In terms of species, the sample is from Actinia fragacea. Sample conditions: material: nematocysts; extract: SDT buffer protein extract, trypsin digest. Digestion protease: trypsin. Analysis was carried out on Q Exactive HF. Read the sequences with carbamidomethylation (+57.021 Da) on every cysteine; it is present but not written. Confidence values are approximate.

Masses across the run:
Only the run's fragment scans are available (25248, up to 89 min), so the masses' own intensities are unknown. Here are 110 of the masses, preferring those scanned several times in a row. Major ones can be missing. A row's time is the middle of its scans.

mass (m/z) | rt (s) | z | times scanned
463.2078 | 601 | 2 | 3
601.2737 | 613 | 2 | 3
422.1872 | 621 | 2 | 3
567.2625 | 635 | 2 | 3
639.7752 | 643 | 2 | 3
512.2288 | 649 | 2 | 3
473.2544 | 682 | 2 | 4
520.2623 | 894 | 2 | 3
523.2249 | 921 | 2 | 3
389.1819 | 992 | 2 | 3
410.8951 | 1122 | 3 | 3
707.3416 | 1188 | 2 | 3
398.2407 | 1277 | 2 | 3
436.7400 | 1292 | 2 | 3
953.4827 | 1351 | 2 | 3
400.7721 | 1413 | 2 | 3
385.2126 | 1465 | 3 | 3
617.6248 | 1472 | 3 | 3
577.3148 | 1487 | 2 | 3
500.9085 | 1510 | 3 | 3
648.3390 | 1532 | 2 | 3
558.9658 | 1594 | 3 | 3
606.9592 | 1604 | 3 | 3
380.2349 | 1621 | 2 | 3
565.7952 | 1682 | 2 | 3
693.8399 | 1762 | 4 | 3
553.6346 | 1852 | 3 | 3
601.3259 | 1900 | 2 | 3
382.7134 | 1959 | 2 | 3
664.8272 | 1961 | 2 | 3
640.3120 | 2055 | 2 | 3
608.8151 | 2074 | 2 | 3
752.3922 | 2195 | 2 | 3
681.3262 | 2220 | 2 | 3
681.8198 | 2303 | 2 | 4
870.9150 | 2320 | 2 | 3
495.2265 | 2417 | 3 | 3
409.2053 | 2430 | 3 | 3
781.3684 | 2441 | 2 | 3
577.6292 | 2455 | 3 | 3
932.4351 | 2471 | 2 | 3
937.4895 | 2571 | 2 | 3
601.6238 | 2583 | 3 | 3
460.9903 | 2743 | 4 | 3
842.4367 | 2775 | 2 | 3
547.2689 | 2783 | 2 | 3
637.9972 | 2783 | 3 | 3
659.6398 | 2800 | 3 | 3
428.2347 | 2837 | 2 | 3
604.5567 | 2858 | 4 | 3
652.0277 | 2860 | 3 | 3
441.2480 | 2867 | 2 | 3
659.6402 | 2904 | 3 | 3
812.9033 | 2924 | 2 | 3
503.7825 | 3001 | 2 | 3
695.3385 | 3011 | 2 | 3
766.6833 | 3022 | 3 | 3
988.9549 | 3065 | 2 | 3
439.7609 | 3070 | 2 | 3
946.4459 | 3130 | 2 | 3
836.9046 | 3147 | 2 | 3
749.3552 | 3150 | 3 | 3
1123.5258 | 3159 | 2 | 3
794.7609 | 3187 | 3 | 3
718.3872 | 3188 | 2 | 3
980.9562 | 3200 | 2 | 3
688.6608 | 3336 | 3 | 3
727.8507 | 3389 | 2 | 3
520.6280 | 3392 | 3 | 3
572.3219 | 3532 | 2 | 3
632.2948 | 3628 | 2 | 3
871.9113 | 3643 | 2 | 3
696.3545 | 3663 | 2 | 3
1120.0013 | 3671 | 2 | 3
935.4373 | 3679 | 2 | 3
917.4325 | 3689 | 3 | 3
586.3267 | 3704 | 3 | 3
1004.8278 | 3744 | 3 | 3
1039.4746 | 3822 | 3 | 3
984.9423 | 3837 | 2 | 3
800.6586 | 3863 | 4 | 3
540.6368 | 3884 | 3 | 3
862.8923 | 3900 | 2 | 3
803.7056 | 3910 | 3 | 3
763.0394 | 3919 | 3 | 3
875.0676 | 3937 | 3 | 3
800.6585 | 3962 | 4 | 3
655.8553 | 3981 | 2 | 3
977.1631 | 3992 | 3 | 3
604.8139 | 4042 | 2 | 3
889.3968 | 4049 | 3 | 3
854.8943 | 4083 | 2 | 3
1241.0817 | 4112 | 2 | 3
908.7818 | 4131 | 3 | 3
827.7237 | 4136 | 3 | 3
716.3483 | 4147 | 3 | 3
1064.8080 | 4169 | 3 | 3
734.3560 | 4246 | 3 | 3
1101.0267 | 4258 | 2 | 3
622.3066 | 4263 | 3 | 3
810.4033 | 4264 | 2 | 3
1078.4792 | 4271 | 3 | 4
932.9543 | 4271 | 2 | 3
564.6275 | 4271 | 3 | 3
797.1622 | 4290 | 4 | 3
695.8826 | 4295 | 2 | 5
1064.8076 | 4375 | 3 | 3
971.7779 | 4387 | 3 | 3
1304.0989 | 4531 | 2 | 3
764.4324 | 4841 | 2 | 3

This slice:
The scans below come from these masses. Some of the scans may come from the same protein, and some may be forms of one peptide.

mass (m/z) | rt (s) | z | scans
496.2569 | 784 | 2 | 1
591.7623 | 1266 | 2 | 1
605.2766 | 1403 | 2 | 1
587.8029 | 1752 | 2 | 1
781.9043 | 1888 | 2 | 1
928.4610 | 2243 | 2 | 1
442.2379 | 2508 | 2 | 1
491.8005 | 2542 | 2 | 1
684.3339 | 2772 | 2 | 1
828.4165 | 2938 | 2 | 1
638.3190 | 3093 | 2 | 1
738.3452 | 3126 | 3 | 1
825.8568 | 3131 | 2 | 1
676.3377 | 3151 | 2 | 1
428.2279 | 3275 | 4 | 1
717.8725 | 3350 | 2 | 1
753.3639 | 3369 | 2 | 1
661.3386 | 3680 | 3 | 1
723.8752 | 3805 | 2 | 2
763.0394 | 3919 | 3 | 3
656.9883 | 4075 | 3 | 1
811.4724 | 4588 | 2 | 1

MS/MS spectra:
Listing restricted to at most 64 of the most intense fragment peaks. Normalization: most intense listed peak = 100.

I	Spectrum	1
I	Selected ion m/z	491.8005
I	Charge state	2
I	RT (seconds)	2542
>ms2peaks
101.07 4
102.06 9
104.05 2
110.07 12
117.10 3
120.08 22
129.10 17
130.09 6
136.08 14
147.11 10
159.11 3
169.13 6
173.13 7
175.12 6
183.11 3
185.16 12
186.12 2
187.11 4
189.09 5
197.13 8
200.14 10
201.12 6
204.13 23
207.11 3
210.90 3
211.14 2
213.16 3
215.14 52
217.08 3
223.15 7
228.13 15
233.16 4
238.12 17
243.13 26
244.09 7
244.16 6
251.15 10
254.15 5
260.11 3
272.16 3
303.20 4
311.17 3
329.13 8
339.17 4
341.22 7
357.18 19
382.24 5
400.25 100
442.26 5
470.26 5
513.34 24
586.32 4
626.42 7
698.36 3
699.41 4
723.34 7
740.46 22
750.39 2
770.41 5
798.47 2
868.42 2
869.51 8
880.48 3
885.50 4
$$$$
Marked peaks:
- immonium E, 102.06
- y1-H2O+, 129.10
- y1-NH3+, 130.09
- y1+, 147.11
- a2+, 215.14
- b2+, 243.13
- y2+, 244.16
- b3-H2O+, 339.17
- b3+, 357.18
- a4+, 442.26
- b4+, 470.26
- y5+, 513.34
- y6+, 626.42
- y7+, 740.46
- y8+, 869.51
Ranking: {"IENIGVLPK": "99%"}

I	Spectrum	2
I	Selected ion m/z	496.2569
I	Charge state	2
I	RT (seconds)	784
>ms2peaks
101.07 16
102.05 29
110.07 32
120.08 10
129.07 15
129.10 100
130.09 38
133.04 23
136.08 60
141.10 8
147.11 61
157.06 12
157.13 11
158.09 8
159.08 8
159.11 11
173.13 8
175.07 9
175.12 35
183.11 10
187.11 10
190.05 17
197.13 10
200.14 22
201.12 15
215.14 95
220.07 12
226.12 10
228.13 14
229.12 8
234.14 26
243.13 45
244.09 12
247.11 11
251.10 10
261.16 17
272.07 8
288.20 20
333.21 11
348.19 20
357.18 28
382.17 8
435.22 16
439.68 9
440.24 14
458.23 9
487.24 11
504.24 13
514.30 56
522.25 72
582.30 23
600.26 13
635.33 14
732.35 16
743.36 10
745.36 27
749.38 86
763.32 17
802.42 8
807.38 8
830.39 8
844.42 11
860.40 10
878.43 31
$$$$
Marked peaks:
- immonium E, 102.05
- y1-H2O+, 129.10
- y1-NH3+, 130.09
- y1+, 147.11
- a2+, 215.14
- b2+, 243.13
- y2+, 261.16
- y3+, 348.19
- b3+, 357.18
- y4+, 435.22
- y5-H2O+, 504.24
- y5+, 522.25
- y6+, 635.33
- y7-NH3+, 732.35
- y7+, 749.38
- y8-H2O+, 860.40
Ranking: {"LENLSSSNK": "99%"}

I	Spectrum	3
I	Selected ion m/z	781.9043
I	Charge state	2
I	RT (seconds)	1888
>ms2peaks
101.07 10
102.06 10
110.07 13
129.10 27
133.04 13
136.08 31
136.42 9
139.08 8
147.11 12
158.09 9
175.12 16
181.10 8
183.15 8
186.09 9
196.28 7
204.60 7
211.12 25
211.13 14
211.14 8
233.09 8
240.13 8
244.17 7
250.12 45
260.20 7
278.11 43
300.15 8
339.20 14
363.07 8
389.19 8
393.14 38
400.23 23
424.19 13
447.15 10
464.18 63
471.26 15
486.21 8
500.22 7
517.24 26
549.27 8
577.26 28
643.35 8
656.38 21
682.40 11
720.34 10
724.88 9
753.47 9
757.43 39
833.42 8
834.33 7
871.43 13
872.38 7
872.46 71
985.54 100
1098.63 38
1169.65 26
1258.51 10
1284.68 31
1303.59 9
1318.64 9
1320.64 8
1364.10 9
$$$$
Marked peaks:
- immonium Q, 101.07
- immonium Y, 136.08
- y1-NH3+, 158.09
- y1+, 175.12
- a2+, 250.12
- b2+, 278.11
- internal-DAI, 300.15
- b3+, 393.14
- y3+, 400.23
- b4-NH3+, 447.15
- b4+, 464.18
- y4+, 471.26
- a5+, 549.27
- b5+, 577.26
- y6+, 656.38
- y7+, 757.43
- y8+, 872.46
- y9+, 985.54
- y10+, 1098.63
- y11+, 1169.65
- y12+, 1284.68
Ranking: {"NYDAIIDTGKAPQR selected as M+1": "99%"}

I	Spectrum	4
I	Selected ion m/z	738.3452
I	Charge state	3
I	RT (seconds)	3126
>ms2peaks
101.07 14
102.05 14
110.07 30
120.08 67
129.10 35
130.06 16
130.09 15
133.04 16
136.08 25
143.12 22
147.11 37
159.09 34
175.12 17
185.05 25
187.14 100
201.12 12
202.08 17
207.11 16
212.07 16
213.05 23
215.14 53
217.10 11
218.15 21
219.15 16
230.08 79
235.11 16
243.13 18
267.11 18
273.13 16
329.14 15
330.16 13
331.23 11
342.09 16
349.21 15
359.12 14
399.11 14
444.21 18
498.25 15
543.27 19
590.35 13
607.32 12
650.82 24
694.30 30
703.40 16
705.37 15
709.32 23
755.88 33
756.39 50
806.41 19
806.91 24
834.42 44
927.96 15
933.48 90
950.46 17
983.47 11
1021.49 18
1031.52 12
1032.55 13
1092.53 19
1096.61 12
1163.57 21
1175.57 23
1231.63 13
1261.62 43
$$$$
Marked peaks:
- immonium E, 102.05
- immonium H, 110.07
- y1-H2O+, 129.10
- y1-NH3+, 130.09
- immonium C(cam), 133.04
- y1+, 147.11
- immonium W, 159.09
- y2-NH3+, 201.12
- a2+, 202.08
- b2-H2O+, 212.07
- b2-NH3+, 213.05
- y2+, 218.15
- b2+, 230.08
- y3+, 331.23
- b3-NH3+, 342.09
- b3+, 359.12
- b4-NH3+, 399.11
- y13++, 650.82
- y7+, 703.40
- y15++, 755.88
- y15++ iso1, 756.39
- y16++, 806.41
- y16++ iso1, 806.91
- y18++, 927.96
- y9+, 950.46
- y19-H2O++, 983.47
- y10+, 1021.49
- y11+, 1092.53
- y12+, 1163.57
Ranking: {"DNEGWTPLHAAASCGSVEIAK": "99%"}

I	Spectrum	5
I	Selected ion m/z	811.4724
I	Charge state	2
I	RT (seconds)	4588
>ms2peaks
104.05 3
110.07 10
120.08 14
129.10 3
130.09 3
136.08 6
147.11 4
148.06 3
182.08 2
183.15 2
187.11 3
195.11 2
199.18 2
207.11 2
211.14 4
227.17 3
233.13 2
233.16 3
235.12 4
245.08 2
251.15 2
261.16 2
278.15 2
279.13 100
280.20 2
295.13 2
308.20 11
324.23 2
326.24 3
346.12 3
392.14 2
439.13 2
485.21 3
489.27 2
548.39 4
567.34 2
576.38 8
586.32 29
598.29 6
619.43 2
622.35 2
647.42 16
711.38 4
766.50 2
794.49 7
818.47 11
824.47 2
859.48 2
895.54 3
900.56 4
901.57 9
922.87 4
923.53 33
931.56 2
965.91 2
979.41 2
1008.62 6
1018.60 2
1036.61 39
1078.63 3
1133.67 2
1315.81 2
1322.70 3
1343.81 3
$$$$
Marked peaks:
- immonium H, 110.07
- immonium F, 120.08
- immonium Y, 136.08
- y1+, 182.08
- internal-LP-CO, 183.15
- internal-PP, 195.11
- a2+, 199.18
- internal-LP, 211.14
- b2+, 227.17
- internal-LH, 251.15
- y2+, 279.13
- internal-LPP, 308.20
- b3+, 326.24
- internal-HAFE, 485.21
- y4+, 489.27
- a5+, 548.39
- b10++, 567.34
- b5+, 576.38
- y5+, 586.32
- a6+, 619.43
- b6+, 647.42
- a7+, 766.50
- b7+, 794.49
- a8+, 895.54
- b8+, 923.53
- a9+, 1008.62
- b9-H2O+, 1018.60
- b9+, 1036.61
- b10+, 1133.67
- a12+, 1315.81
- b12+, 1343.81
Ranking: {"LIVLHAFELPPLPY": "99%"}

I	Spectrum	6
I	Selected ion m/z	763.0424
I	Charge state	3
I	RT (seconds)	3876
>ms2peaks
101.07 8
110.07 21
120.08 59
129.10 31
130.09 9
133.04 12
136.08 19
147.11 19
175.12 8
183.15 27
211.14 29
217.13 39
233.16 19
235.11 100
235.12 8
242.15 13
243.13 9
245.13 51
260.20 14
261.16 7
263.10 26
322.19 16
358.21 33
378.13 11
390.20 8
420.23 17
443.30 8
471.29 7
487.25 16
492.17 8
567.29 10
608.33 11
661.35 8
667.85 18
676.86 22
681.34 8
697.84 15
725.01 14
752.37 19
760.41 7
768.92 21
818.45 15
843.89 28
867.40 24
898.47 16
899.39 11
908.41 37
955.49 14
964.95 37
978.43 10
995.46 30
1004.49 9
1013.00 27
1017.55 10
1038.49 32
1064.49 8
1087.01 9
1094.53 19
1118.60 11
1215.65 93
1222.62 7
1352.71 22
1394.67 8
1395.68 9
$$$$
Marked peaks:
- immonium H, 110.07
- immonium F, 120.08
- immonium C(cam), 133.04
- y1+, 175.12
- a2+, 235.11
- internal-HP, 235.12
- internal-EL, 243.13
- b2+, 263.10
- internal-AIH, 322.19
- b3+, 378.13
- y4-NH3+, 471.29
- b4+, 492.17
- y11++, 608.33
- y12-H2O++, 667.85
- y12++, 676.86
- y14++, 768.92
- y15++, 818.45
- y16++, 898.47
- y17++, 955.49
- y18-NH3++, 1004.49
- y18++, 1013.00
- y9+, 1017.55
- y10+, 1118.60
- y11+, 1215.65
- y12+, 1352.71
Ranking: {"DFDNCVAIHPTSAEELVTLR": "99%"}
Probably co-isolated: LPFIEYEGDKVQDANFCIK (3+, m/z 762.71): y1+ 147.11, b2+ 211.14, y2+ 260.20, b3+ 358.21, y3+ 420.23, y4+ 567.29, y5+ 681.34, y6+ 752.37, y7+ 867.40, y8+ 995.46, b9+ 1064.49, y9+ 1094.53, y10+ 1222.62, y12+ 1394.67

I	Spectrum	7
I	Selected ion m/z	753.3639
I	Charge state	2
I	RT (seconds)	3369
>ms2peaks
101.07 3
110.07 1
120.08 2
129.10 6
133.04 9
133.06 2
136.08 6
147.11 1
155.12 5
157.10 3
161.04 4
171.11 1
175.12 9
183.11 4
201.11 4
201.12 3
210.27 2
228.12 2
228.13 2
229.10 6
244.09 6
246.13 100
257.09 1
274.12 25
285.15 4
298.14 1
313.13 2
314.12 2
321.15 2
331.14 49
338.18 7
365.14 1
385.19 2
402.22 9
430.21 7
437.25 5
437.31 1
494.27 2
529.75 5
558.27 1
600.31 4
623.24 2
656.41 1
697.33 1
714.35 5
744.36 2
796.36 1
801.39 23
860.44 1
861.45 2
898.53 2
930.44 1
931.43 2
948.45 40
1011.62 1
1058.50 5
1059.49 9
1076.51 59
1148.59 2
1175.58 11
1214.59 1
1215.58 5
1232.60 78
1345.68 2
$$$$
Marked peaks:
- immonium Q, 101.07
- immonium F, 120.08
- internal-GV-CO, 129.10
- a1+, 133.04
- immonium Y, 136.08
- internal-GV, 157.10
- internal-IG, 171.11
- y1+, 175.12
- internal-VQ, 228.13
- a2+, 246.13
- b2+, 274.12
- internal-GVQ, 285.15
- b3-H2O+, 313.13
- y2-NH3+, 321.15
- b3+, 331.14
- y2+, 338.18
- internal-SNY, 365.14
- a4+, 402.22
- b4+, 430.21
- y3+, 437.25
- y8-H2O++, 529.75
- b5+, 558.27
- y4+, 600.31
- y5-NH3+, 697.33
- y5+, 714.35
- prec-H2O++, 744.36
- y6+, 801.39
- y7-H2O+, 930.44
- y7-NH3+, 931.43
- y7+, 948.45
- y8-H2O+, 1058.50
- y8-NH3+, 1059.49
- y8+, 1076.51
- y9+, 1175.58
- y10-H2O+, 1214.59
- y10-NH3+, 1215.58
- y10+, 1232.60
- y11+, 1345.68
Ranking: {"CIGVQFSNYVYR": "99%"}

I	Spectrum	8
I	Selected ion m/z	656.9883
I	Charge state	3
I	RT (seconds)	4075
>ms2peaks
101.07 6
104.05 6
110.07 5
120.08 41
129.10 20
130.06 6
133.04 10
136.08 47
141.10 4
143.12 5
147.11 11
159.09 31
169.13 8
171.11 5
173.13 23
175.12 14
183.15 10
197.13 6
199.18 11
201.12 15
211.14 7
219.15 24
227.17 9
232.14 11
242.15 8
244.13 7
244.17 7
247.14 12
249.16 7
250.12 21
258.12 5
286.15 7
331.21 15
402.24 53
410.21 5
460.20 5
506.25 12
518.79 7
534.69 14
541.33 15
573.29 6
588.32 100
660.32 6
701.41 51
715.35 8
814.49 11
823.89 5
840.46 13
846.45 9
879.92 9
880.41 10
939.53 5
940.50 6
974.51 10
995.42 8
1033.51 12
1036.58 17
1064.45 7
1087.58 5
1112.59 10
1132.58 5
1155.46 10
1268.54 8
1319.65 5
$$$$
Marked peaks:
- immonium C(cam), 133.04
- immonium Y, 136.08
- internal-AV-CO, 143.12
- immonium W, 159.09
- internal-AV, 171.11
- internal-LS-CO, 173.13
- y1+, 175.12
- internal-LL-CO, 199.18
- internal-LS, 201.12
- internal-LL, 227.17
- y2+, 232.14
- internal-WA, 258.12
- y5-NH3++, 286.15
- y3+, 331.21
- y4+, 402.24
- b4+, 460.20
- b5+, 573.29
- y5+, 588.32
- b6+, 660.32
- y6+, 701.41
- y7+, 814.49
- b8+, 880.41
- y8+, 974.51
- b9+, 995.42
- b10+, 1155.46
- b11+, 1268.54
Ranking: {"SKEDLSGYDCLLWAVGR": "99%"}

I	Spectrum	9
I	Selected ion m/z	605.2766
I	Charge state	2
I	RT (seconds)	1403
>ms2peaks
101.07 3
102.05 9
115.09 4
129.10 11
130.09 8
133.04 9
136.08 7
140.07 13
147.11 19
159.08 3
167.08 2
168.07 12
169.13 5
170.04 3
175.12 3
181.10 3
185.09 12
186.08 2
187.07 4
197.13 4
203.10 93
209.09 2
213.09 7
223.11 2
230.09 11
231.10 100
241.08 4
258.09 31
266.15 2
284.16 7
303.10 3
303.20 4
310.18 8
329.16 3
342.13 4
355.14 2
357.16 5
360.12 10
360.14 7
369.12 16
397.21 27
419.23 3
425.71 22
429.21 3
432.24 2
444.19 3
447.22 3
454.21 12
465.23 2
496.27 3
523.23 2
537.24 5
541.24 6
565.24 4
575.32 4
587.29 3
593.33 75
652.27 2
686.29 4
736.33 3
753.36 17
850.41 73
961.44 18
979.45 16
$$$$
Marked peaks:
- immonium E, 102.05
- y1-H2O+, 129.10
- y1-NH3+, 130.09
- immonium C(cam), 133.04
- immonium Y, 136.08
- y1+, 147.11
- internal-PV-CO, 169.13
- internal-PV, 197.13
- a2+, 203.10
- b2-H2O+, 213.09
- internal-PC-CO, 230.09
- b2+, 231.10
- internal-PC, 258.09
- internal-PVS-H2O, 266.15
- internal-PVS, 284.16
- y2+, 310.18
- b3-H2O+, 342.13
- internal-PCP, 355.14
- internal-CPV, 357.16
- b3+, 360.14
- y3+, 397.21
- y7++, 425.71
- internal-CPVS, 444.19
- internal-PVSY, 447.22
- internal-PCPV, 454.21
- y4+, 496.27
- internal-PCPVS, 541.24
- y5-H2O+, 575.32
- y5+, 593.33
- y6-NH3+, 736.33
- y6+, 753.36
- y7+, 850.41
- y8-H2O+, 961.44
- y8+, 979.45
Ranking: {"TEEPCPVSYK": "99%"}

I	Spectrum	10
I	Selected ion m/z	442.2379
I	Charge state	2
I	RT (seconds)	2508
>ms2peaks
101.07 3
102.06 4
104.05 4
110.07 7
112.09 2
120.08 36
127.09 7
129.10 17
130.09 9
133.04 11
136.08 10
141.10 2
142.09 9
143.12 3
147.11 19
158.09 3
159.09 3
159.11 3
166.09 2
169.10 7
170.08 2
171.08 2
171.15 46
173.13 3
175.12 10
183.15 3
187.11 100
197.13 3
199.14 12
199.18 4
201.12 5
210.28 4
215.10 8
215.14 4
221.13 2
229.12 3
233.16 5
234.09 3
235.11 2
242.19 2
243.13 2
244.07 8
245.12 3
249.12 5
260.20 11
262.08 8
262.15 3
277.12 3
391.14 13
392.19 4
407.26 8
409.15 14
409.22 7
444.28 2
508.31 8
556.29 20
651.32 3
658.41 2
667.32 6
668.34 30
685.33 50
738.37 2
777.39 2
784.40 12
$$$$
Marked peaks:
- immonium E, 102.06
- immonium R-NH3, 112.09
- immonium F, 120.08
- y1-NH3+, 158.09
- a2+, 171.15
- y1+, 175.12
- b2+, 199.14
- y2-NH3+, 245.12
- y2+, 262.15
- y3-NH3+, 392.19
- y3+, 409.22
- y4+, 556.29
- y5-H2O+, 667.32
- y5+, 685.33
- y6+, 784.40
Ranking: {"VVEFFSR": "99%"}

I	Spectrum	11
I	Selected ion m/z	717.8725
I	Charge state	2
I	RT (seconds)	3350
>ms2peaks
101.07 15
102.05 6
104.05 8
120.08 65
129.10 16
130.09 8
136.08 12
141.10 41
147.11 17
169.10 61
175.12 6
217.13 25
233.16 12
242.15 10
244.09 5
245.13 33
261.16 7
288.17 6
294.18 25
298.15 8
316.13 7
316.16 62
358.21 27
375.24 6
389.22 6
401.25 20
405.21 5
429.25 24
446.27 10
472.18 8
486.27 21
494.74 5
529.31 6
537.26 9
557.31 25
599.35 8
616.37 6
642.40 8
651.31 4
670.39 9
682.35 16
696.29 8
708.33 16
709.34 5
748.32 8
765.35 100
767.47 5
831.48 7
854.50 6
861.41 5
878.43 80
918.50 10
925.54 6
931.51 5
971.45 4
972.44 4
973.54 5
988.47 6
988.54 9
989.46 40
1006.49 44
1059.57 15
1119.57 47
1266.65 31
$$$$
Marked peaks:
- immonium Q, 101.07
- immonium E, 102.05
- immonium F, 120.08
- y1-H2O+, 129.10
- y1-NH3+, 130.09
- a2+, 141.10
- y1+, 147.11
- b2+, 169.10
- internal-PF-CO, 217.13
- internal-FL-CO, 233.16
- internal-LQ, 242.15
- internal-NE, 244.09
- internal-PF, 245.13
- internal-FL, 261.16
- a3+, 288.17
- y2+, 294.18
- b3-H2O+, 298.15
- b3+, 316.16
- internal-PFL, 358.21
- internal-FLQ, 389.22
- a4+, 401.25
- y3-H2O+, 405.21
- b4+, 429.25
- internal-PFLQ, 486.27
- y9-H2O++, 494.74
- a5+, 529.31
- y4+, 537.26
- b5+, 557.31
- internal-PFLQI, 599.35
- a6+, 642.40
- y5+, 651.31
- b6+, 670.39
- y12++, 682.35
- y6+, 708.33
- y7-NH3+, 748.32
- y7+, 765.35
- y8-NH3+, 861.41
- y8+, 878.43
- y9-NH3+, 989.46
- y9+, 1006.49
- y10+, 1119.57
- y11+, 1266.65
Ranking: {"APFLQIGGNNEFK": "99%"}

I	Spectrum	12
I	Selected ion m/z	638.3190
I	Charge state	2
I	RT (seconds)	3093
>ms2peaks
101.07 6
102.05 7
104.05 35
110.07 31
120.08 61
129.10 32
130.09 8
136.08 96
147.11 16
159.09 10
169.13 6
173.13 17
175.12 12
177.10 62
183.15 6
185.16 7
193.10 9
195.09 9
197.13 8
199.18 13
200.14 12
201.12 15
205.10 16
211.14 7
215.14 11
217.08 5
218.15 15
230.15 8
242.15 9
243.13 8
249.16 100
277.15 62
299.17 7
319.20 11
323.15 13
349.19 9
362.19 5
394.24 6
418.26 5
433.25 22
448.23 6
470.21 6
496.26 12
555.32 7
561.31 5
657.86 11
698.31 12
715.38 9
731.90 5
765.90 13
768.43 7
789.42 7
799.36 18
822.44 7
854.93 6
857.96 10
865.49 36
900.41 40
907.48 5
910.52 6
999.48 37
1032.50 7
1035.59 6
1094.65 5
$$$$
Marked peaks:
- immonium M, 104.05
- immonium F, 120.08
- y1-H2O+, 129.10
- y1-NH3+, 130.09
- immonium Y, 136.08
- y1+, 147.11
- y2-H2O+, 200.14
- y2-NH3+, 201.12
- y2+, 218.15
- a2+, 249.16
- b2+, 277.15
- y3+, 349.19
- y4+, 496.26
- y6+, 698.31
- y7+, 799.36
- y8+, 900.41
- y9+, 999.48
Ranking: {"YLVTTSDFMAK": "99%"}

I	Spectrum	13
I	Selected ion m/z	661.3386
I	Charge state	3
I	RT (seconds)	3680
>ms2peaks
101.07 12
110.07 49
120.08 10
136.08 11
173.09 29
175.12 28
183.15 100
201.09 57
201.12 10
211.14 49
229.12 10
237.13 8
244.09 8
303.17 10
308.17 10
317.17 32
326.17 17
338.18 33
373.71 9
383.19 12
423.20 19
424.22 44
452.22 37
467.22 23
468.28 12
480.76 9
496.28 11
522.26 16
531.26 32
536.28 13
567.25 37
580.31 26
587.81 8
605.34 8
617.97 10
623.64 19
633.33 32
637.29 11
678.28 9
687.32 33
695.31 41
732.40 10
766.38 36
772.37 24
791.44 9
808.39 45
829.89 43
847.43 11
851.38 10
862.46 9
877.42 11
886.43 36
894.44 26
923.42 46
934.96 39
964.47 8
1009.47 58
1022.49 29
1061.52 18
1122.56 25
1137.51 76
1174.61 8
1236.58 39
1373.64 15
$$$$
Marked peaks: -
Ranking: unassigned

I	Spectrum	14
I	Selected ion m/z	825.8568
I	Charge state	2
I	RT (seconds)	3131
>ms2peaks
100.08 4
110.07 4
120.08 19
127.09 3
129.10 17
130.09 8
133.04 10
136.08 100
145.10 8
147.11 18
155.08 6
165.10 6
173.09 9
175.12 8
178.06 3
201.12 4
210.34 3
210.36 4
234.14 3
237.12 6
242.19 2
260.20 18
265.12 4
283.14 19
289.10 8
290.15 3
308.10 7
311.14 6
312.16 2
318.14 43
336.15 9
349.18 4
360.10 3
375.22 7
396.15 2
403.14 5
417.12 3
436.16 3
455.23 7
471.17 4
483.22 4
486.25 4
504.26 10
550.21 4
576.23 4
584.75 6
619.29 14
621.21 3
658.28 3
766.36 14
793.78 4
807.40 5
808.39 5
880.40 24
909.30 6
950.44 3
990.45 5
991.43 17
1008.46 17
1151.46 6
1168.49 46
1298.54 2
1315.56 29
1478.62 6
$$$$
Marked peaks:
- immonium F, 120.08
- y1-H2O+, 129.10
- y1-NH3+, 130.09
- immonium C(cam), 133.04
- immonium Y, 136.08
- a2+, 145.10
- y1+, 147.11
- b2-H2O+, 155.08
- b2+, 173.09
- internal-TY-CO, 237.12
- y2-H2O+, 242.19
- y2+, 260.20
- internal-TY, 265.12
- internal-YF-CO, 283.14
- internal-CQ, 289.10
- internal-FC, 308.10
- internal-YF, 311.14
- b3-H2O+, 318.14
- b3+, 336.15
- internal-DED, 360.10
- y3+, 375.22
- internal-CQN, 403.14
- internal-FCQ, 436.16
- a4+, 455.23
- internal-YFC, 471.17
- b4+, 483.22
- y4-H2O+, 486.25
- y4+, 504.26
- internal-FCQN, 550.21
- y9-NH3++, 576.23
- y9++, 584.75
- y5+, 619.29
- y10++, 658.28
- y6+, 766.36
- y7+, 880.40
- y8-H2O+, 990.45
- y8-NH3+, 991.43
- y8+, 1008.46
- y9-NH3+, 1151.46
- y9+, 1168.49
- y10-NH3+, 1298.54
- y10+, 1315.56
- y11+, 1478.62
Ranking: {"ATYFCQNFDEDIK": "99%"}

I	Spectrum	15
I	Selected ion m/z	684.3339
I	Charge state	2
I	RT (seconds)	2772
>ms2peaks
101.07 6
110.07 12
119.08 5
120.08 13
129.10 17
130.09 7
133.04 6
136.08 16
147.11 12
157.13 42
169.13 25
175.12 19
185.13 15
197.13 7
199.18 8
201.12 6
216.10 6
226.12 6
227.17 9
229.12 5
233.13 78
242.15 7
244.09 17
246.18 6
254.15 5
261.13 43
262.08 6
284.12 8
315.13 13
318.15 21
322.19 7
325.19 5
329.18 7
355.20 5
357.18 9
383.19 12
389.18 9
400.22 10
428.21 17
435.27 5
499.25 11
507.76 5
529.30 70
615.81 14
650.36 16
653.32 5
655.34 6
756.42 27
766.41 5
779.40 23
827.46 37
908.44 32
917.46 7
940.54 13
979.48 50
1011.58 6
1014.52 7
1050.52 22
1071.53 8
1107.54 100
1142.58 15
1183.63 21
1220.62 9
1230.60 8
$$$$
Marked peaks:
- immonium Q, 101.07
- immonium F, 120.08
- y1+, 175.12
- b2-CH4SO+, 197.13
- internal-SQ, 216.10
- a2+, 233.13
- internal-QL, 242.15
- b3-CH4SO+, 254.15
- b2+, 261.13
- b3+, 318.15
- y2+, 322.19
- b4-CH4SO+, 325.19
- internal-SQL, 329.18
- b4+, 389.18
- y3+, 435.27
- y5+, 650.36
- y6+, 779.40
- y7+, 908.44
- y8+, 979.48
- y9+, 1050.52
- y10+, 1107.54
- y11+, 1220.62
Ranking: {"M[Oxidation]LGAAEESQLFR": "99%"}

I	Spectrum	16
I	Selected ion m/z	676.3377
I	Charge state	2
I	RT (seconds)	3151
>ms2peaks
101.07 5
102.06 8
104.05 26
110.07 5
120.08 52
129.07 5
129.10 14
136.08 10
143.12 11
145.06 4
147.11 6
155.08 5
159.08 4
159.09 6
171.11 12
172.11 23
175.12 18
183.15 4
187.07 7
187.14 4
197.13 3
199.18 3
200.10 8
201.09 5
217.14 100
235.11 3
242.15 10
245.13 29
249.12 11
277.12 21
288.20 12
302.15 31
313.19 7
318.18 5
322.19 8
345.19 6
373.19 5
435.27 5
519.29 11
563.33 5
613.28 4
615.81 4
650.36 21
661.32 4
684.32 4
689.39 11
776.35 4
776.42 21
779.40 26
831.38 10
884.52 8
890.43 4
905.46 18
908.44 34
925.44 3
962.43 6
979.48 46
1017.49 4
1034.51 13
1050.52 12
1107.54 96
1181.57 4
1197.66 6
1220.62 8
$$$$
Against scan 15, this peptide measures about 15.99 Da lighter. The peaks in common include scan 15's y3+, y5+, y6+, y7+, y8+, y9+, y10+ and y11+. Shifted by that mass: that scan's b2+ to 245.13, b3+ to 302.15, b4+ to 373.19.
Marked peaks:
- immonium Q, 101.07
- immonium E, 102.06
- immonium M, 104.05
- immonium F, 120.08
- internal-GA, 129.07
- internal-LG-CO, 143.12
- internal-LG, 171.11
- y1+, 175.12
- internal-GAA, 200.10
- internal-AE, 201.09
- a2+, 217.14
- internal-QL, 242.15
- b2+, 245.13
- b3+, 302.15
- internal-LGAA, 313.19
- y2+, 322.19
- a4+, 345.19
- b4+, 373.19
- y3+, 435.27
- y4+, 563.33
- y5+, 650.36
- y6+, 779.40
- y7-H2O+, 890.43
- y7+, 908.44
- y8+, 979.48
- y9+, 1050.52
- y10+, 1107.54
- y11+, 1220.62
Ranking: {"MLGAAEESQLFR": "99%"}

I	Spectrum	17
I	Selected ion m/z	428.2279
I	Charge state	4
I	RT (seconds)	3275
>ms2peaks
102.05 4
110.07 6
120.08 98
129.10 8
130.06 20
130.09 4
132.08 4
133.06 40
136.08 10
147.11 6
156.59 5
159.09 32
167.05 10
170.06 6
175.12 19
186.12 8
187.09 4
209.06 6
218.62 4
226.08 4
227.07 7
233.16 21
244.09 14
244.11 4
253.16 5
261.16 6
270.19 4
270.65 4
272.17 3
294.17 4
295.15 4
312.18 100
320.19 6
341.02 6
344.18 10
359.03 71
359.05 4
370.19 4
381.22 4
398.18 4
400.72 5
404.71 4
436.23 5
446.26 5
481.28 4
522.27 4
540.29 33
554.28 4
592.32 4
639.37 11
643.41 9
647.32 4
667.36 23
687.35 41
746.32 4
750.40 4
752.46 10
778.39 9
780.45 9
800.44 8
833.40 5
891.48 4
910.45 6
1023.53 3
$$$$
Marked peaks:
- immonium H, 110.07
- immonium F, 120.08
- y2++, 156.59
- immonium W, 159.09
- y1+, 175.12
- b2-H2O+, 226.08
- b2-NH3+, 227.07
- internal-LF-CO, 233.16
- b2+, 244.09
- internal-GW, 244.11
- internal-LF, 261.16
- internal-LR, 270.19
- y4++, 270.65
- y2-H2O+, 294.17
- y2-NH3+, 295.15
- y2+, 312.18
- y5++, 344.18
- internal-PGGW, 398.18
- y6++, 400.72
- y8++, 522.27
- y4+, 540.29
- b5-H2O+, 592.32
- y5+, 687.35
- y6+, 800.44
- b8+, 910.45
- b9+, 1023.53
Ranking: {"DQLRPGGWLFIDHR": "99%"}

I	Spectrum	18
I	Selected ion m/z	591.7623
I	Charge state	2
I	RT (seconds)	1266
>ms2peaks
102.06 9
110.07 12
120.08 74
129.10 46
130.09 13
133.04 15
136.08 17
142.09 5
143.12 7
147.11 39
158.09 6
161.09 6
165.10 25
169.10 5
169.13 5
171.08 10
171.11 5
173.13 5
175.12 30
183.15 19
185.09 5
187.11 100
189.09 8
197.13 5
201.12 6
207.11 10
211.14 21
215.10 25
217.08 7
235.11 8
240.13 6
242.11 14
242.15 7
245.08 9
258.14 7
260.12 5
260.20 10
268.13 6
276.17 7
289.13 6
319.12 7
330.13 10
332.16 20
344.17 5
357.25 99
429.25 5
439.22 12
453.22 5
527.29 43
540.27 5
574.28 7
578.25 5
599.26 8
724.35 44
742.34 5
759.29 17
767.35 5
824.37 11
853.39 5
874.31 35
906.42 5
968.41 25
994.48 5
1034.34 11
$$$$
Marked peaks:
- immonium E, 102.06
- y1-H2O+, 129.10
- y1-NH3+, 130.09
- immonium Y, 136.08
- y1+, 147.11
- a2+, 187.11
- b2+, 215.10
- y2-H2O+, 258.14
- b3+, 330.13
- y3+, 439.22
- y4+, 540.27
- internal-PSTYE, 578.25
- y6+, 724.35
- y7+, 853.39
- y8+, 968.41
Ranking: {"DVDEPSTYEK": "99%"}

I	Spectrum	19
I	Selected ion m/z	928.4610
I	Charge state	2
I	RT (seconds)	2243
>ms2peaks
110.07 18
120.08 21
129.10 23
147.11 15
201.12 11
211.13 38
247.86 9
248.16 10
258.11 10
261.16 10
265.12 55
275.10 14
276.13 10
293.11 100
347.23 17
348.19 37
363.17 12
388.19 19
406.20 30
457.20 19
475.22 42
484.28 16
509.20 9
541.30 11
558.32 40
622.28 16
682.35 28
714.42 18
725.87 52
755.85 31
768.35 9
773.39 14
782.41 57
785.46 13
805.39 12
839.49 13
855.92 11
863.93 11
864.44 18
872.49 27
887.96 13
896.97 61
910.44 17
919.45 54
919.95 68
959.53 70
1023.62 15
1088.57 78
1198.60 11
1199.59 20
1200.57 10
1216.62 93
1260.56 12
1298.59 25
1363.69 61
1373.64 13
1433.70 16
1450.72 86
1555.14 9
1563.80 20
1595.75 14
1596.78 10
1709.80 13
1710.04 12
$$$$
Marked peaks:
- immonium F, 120.08
- y1-H2O+, 129.10
- y1+, 147.11
- internal-LS, 201.12
- internal-QE, 258.11
- y2+, 261.16
- a2+, 265.12
- b2-H2O+, 275.10
- internal-FQ, 276.13
- b2+, 293.11
- y3+, 348.19
- internal-SFQ, 363.17
- b3-H2O+, 388.19
- b3+, 406.20
- b4-H2O+, 475.22
- y5-NH3+, 541.30
- y5+, 558.32
- b5-H2O+, 622.28
- y12++, 682.35
- y6+, 714.42
- y13++, 725.87
- b6+, 768.35
- y14-H2O++, 773.39
- y14++, 782.41
- y7+, 785.46
- y15++, 863.93
- y15++ iso1, 864.44
- y8+, 872.49
- prec-H2O++, 919.45
- prec-NH3++, 919.95
- y9+, 959.53
- y10+, 1088.57
- y11-H2O+, 1198.60
- y11-NH3+, 1199.59
- y11+, 1216.62
- b11+, 1298.59
- y12+, 1363.69
- y13-NH3+, 1433.70
- y13+, 1450.72
- y14+, 1563.80
- b15+, 1709.80
Ranking: {"EYLSFQESSARPISNK": "99%"}

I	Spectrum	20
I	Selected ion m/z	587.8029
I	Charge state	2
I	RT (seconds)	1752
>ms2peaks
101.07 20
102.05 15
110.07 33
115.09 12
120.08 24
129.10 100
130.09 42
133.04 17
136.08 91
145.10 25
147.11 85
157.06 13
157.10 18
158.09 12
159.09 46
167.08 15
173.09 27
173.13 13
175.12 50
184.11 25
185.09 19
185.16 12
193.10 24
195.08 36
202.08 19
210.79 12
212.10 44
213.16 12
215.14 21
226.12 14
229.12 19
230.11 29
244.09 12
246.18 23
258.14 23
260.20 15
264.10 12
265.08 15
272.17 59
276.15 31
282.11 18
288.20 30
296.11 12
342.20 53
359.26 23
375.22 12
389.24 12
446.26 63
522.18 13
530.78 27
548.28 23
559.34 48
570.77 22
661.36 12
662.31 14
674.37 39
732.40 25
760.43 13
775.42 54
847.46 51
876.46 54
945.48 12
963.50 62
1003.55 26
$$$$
Marked peaks:
- immonium E, 102.05
- y1-H2O+, 129.10
- y1-NH3+, 130.09
- y1+, 147.11
- a2+, 184.11
- b2-NH3+, 195.08
- b2+, 212.10
- y2-H2O+, 258.14
- y2+, 276.15
- b3-NH3+, 282.11
- y3+, 389.24
- y4+, 446.26
- y10++, 530.78
- y5+, 559.34
- y6+, 674.37
- y7+, 775.42
- y8+, 876.46
- y9-H2O+, 945.48
- y9+, 963.50
Ranking: {"NPSTTDLGLEK": "99%"}

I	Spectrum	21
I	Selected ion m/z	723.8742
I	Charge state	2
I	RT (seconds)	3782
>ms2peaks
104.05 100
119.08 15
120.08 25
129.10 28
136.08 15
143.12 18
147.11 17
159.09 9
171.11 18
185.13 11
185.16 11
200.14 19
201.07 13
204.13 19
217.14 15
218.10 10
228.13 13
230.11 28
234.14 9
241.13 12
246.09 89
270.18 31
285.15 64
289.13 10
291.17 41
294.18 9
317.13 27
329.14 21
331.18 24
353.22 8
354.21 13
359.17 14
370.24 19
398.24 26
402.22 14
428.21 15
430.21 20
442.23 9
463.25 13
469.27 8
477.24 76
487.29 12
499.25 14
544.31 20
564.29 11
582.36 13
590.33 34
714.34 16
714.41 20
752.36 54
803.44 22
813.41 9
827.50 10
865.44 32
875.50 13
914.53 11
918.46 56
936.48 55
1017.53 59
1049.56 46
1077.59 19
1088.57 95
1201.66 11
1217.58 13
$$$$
Marked peaks:
- immonium M, 104.05
- y1-H2O+, 129.10
- internal-AV-CO, 143.12
- y1+, 147.11
- immonium W, 159.09
- internal-AV, 171.11
- internal-IA, 185.13
- y2+, 204.13
- a3+, 218.10
- b3+, 246.09
- y3+, 291.17
- internal-VDN, 329.14
- a4+, 331.18
- b4+, 359.17
- a5+, 402.22
- internal-VDNV, 428.21
- b5+, 430.21
- internal-DNVL, 442.23
- y4+, 477.24
- y5+, 590.33
- y7+, 803.44
- y8+, 918.46
- y9+, 1017.53
- y10+, 1088.57
- y11+, 1201.66
Ranking: {"GGMIAVDNVLWSGK": "99%"}

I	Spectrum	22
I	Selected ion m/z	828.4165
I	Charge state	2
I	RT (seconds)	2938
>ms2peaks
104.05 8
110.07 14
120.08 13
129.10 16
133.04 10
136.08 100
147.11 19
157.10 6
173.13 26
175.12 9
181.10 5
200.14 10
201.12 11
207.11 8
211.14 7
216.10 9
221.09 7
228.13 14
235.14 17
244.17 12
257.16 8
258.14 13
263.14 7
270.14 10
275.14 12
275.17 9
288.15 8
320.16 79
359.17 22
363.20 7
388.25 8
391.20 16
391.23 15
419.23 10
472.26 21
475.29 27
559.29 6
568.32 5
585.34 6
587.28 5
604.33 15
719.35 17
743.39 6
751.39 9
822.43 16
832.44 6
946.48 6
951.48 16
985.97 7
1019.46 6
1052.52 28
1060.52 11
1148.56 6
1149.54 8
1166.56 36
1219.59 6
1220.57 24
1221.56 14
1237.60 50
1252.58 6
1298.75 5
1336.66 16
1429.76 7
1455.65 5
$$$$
Marked peaks:
- immonium F, 120.08
- a2+, 129.10
- immonium Y, 136.08
- y1+, 147.11
- b2+, 157.10
- internal-SI-CO, 173.13
- internal-SI, 201.12
- internal-NT, 216.10
- internal-GY, 221.09
- internal-YV-CO, 235.14
- y2-H2O+, 257.16
- y2-NH3+, 258.14
- internal-YV, 263.14
- y2+, 275.17
- b3+, 320.16
- y3+, 388.25
- internal-GYVA, 391.20
- a4+, 391.23
- b4+, 419.23
- b5-H2O+, 472.26
- y4+, 475.29
- b6-NH3+, 587.28
- y5+, 604.33
- y6+, 751.39
- y7+, 822.43
- y8+, 951.48
- y10-H2O+, 1148.56
- y10-NH3+, 1149.54
- y10+, 1166.56
- y11-H2O+, 1219.59
- y11-NH3+, 1220.57
- y11+, 1237.60
- y12+, 1336.66
Ranking: {"VGYVANTEAFESIQK": "99%"}

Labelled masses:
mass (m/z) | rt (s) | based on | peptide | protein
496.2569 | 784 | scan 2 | LENLSSSNK | Dual adapter for phosphotyrosine and 3-phosphotyrosine and 3-phosphoinositide-like isoform X1 (A0A6P8I8N8)
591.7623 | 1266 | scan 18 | DVDEPSTYEK | Dual adapter for phosphotyrosine and 3-phosphotyrosine and 3-phosphoinositide-like isoform X1 (A0A6P8I8N8)
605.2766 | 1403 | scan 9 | TEEPCPVSYK | Uncharacterized protein LOC116288606 (A0A6P8H717)
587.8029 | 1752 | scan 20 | NPSTTDLGLEK | Glutathione reductase (A0A6P8HCF5)
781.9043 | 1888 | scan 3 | NYDAIIDTGKAPQR selected as M+1 | Glycine N-methyltransferase (A0A6P8HN73)
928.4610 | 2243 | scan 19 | EYLSFQESSARPISNK | glutathione transferase (A0A6P8IZ88)
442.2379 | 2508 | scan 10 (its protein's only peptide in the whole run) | VVEFFSR | Ras-related protein Rab-36 (A0A6P8H2D5) (rests on one peptide)
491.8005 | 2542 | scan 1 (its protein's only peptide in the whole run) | IENIGVLPK | Dynein assembly factor 1, axonemal-like (A0A6P8IYV9) (rests on one peptide)
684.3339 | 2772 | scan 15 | M[Oxidation]LGAAEESQLFR | Probable caffeoyl-CoA O-methyltransferase 1 (A0A6P8H3R2)
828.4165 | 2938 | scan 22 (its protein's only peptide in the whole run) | VGYVANTEAFESIQK | E3 ubiquitin-protein ligase TRIM71-like (A0A6P8IW74) (rests on one peptide)
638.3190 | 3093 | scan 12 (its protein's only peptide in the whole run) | YLVTTSDFMAK | Luciferin 4-monooxygenase (A0A6P8I5J6) (rests on one peptide)
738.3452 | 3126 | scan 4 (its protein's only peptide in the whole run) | DNEGWTPLHAAASCGSVEIAK | Protein phosphatase 1 regulatory subunit 12B (A0A6P8IQ19) (rests on one peptide)
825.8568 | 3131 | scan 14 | ATYFCQNFDEDIK | glutathione transferase (A0A6P8IZ88)
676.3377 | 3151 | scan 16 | MLGAAEESQLFR | Probable caffeoyl-CoA O-methyltransferase 1 (A0A6P8H3R2)
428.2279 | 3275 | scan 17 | DQLRPGGWLFIDHR | Glycine N-methyltransferase (A0A6P8HN73)
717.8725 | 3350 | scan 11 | APFLQIGGNNEFK | Uncharacterized protein LOC116302668 (A0A6P8IM20)
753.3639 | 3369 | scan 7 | CIGVQFSNYVYR | Uncharacterized protein LOC116288606 (A0A6P8H717)
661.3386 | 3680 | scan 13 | no label | -
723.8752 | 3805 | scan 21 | GGMIAVDNVLWSGK | Probable caffeoyl-CoA O-methyltransferase 1 (A0A6P8H3R2)
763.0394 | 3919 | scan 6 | DFDNCVAIHPTSAEELVTLR | Glutathione reductase (A0A6P8HCF5)
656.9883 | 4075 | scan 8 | SKEDLSGYDCLLWAVGR | Glutathione reductase (A0A6P8HCF5)
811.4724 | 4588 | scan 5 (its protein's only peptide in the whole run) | LIVLHAFELPPLPY | Uncharacterized protein LOC116296726 isoform X1 (A0A6P8HZ07) (rests on one peptide)

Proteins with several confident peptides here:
- Scans 2 and 18: 2 peptides of Dual adapter for phosphotyrosine and 3-phosphotyrosine and 3-phosphoinositide-like isoform X1 (LOC116299116, A0A6P8I8N8, Actinia tenebrosa). These scans cover residues 113-122 and 242-250 of its 256 residues.
- Scans 3 and 17: 2 peptides of Glycine N-methyltransferase (LOC116294365, A0A6P8HN73, Actinia tenebrosa). These scans cover residues 165-192 of its 319 residues.
- Scans 6, 8 and 20: 3 peptides of Glutathione reductase (LOC116289952, A0A6P8HCF5, Actinia tenebrosa). These scans cover residues 264-291 and 448-467 of its 467 residues.
- Scans 7 and 9: 2 peptides of Uncharacterized protein LOC116288606 (LOC116288606, A0A6P8H717, Actinia tenebrosa). These scans cover residues 26-35 and 266-277 of its 412 residues.
- Scans 14 and 19: 2 peptides of glutathione transferase (LOC116306842, A0A6P8IZ88, Actinia tenebrosa). These scans cover residues 115-127 and 198-213 of its 227 residues.
- Scans 15, 16 and 21: 2 peptides of Probable caffeoyl-CoA O-methyltransferase 1 (LOC116287643, A0A6P8H3R2, Actinia tenebrosa). These scans cover residues 85-96 and 207-220 of its 265 residues.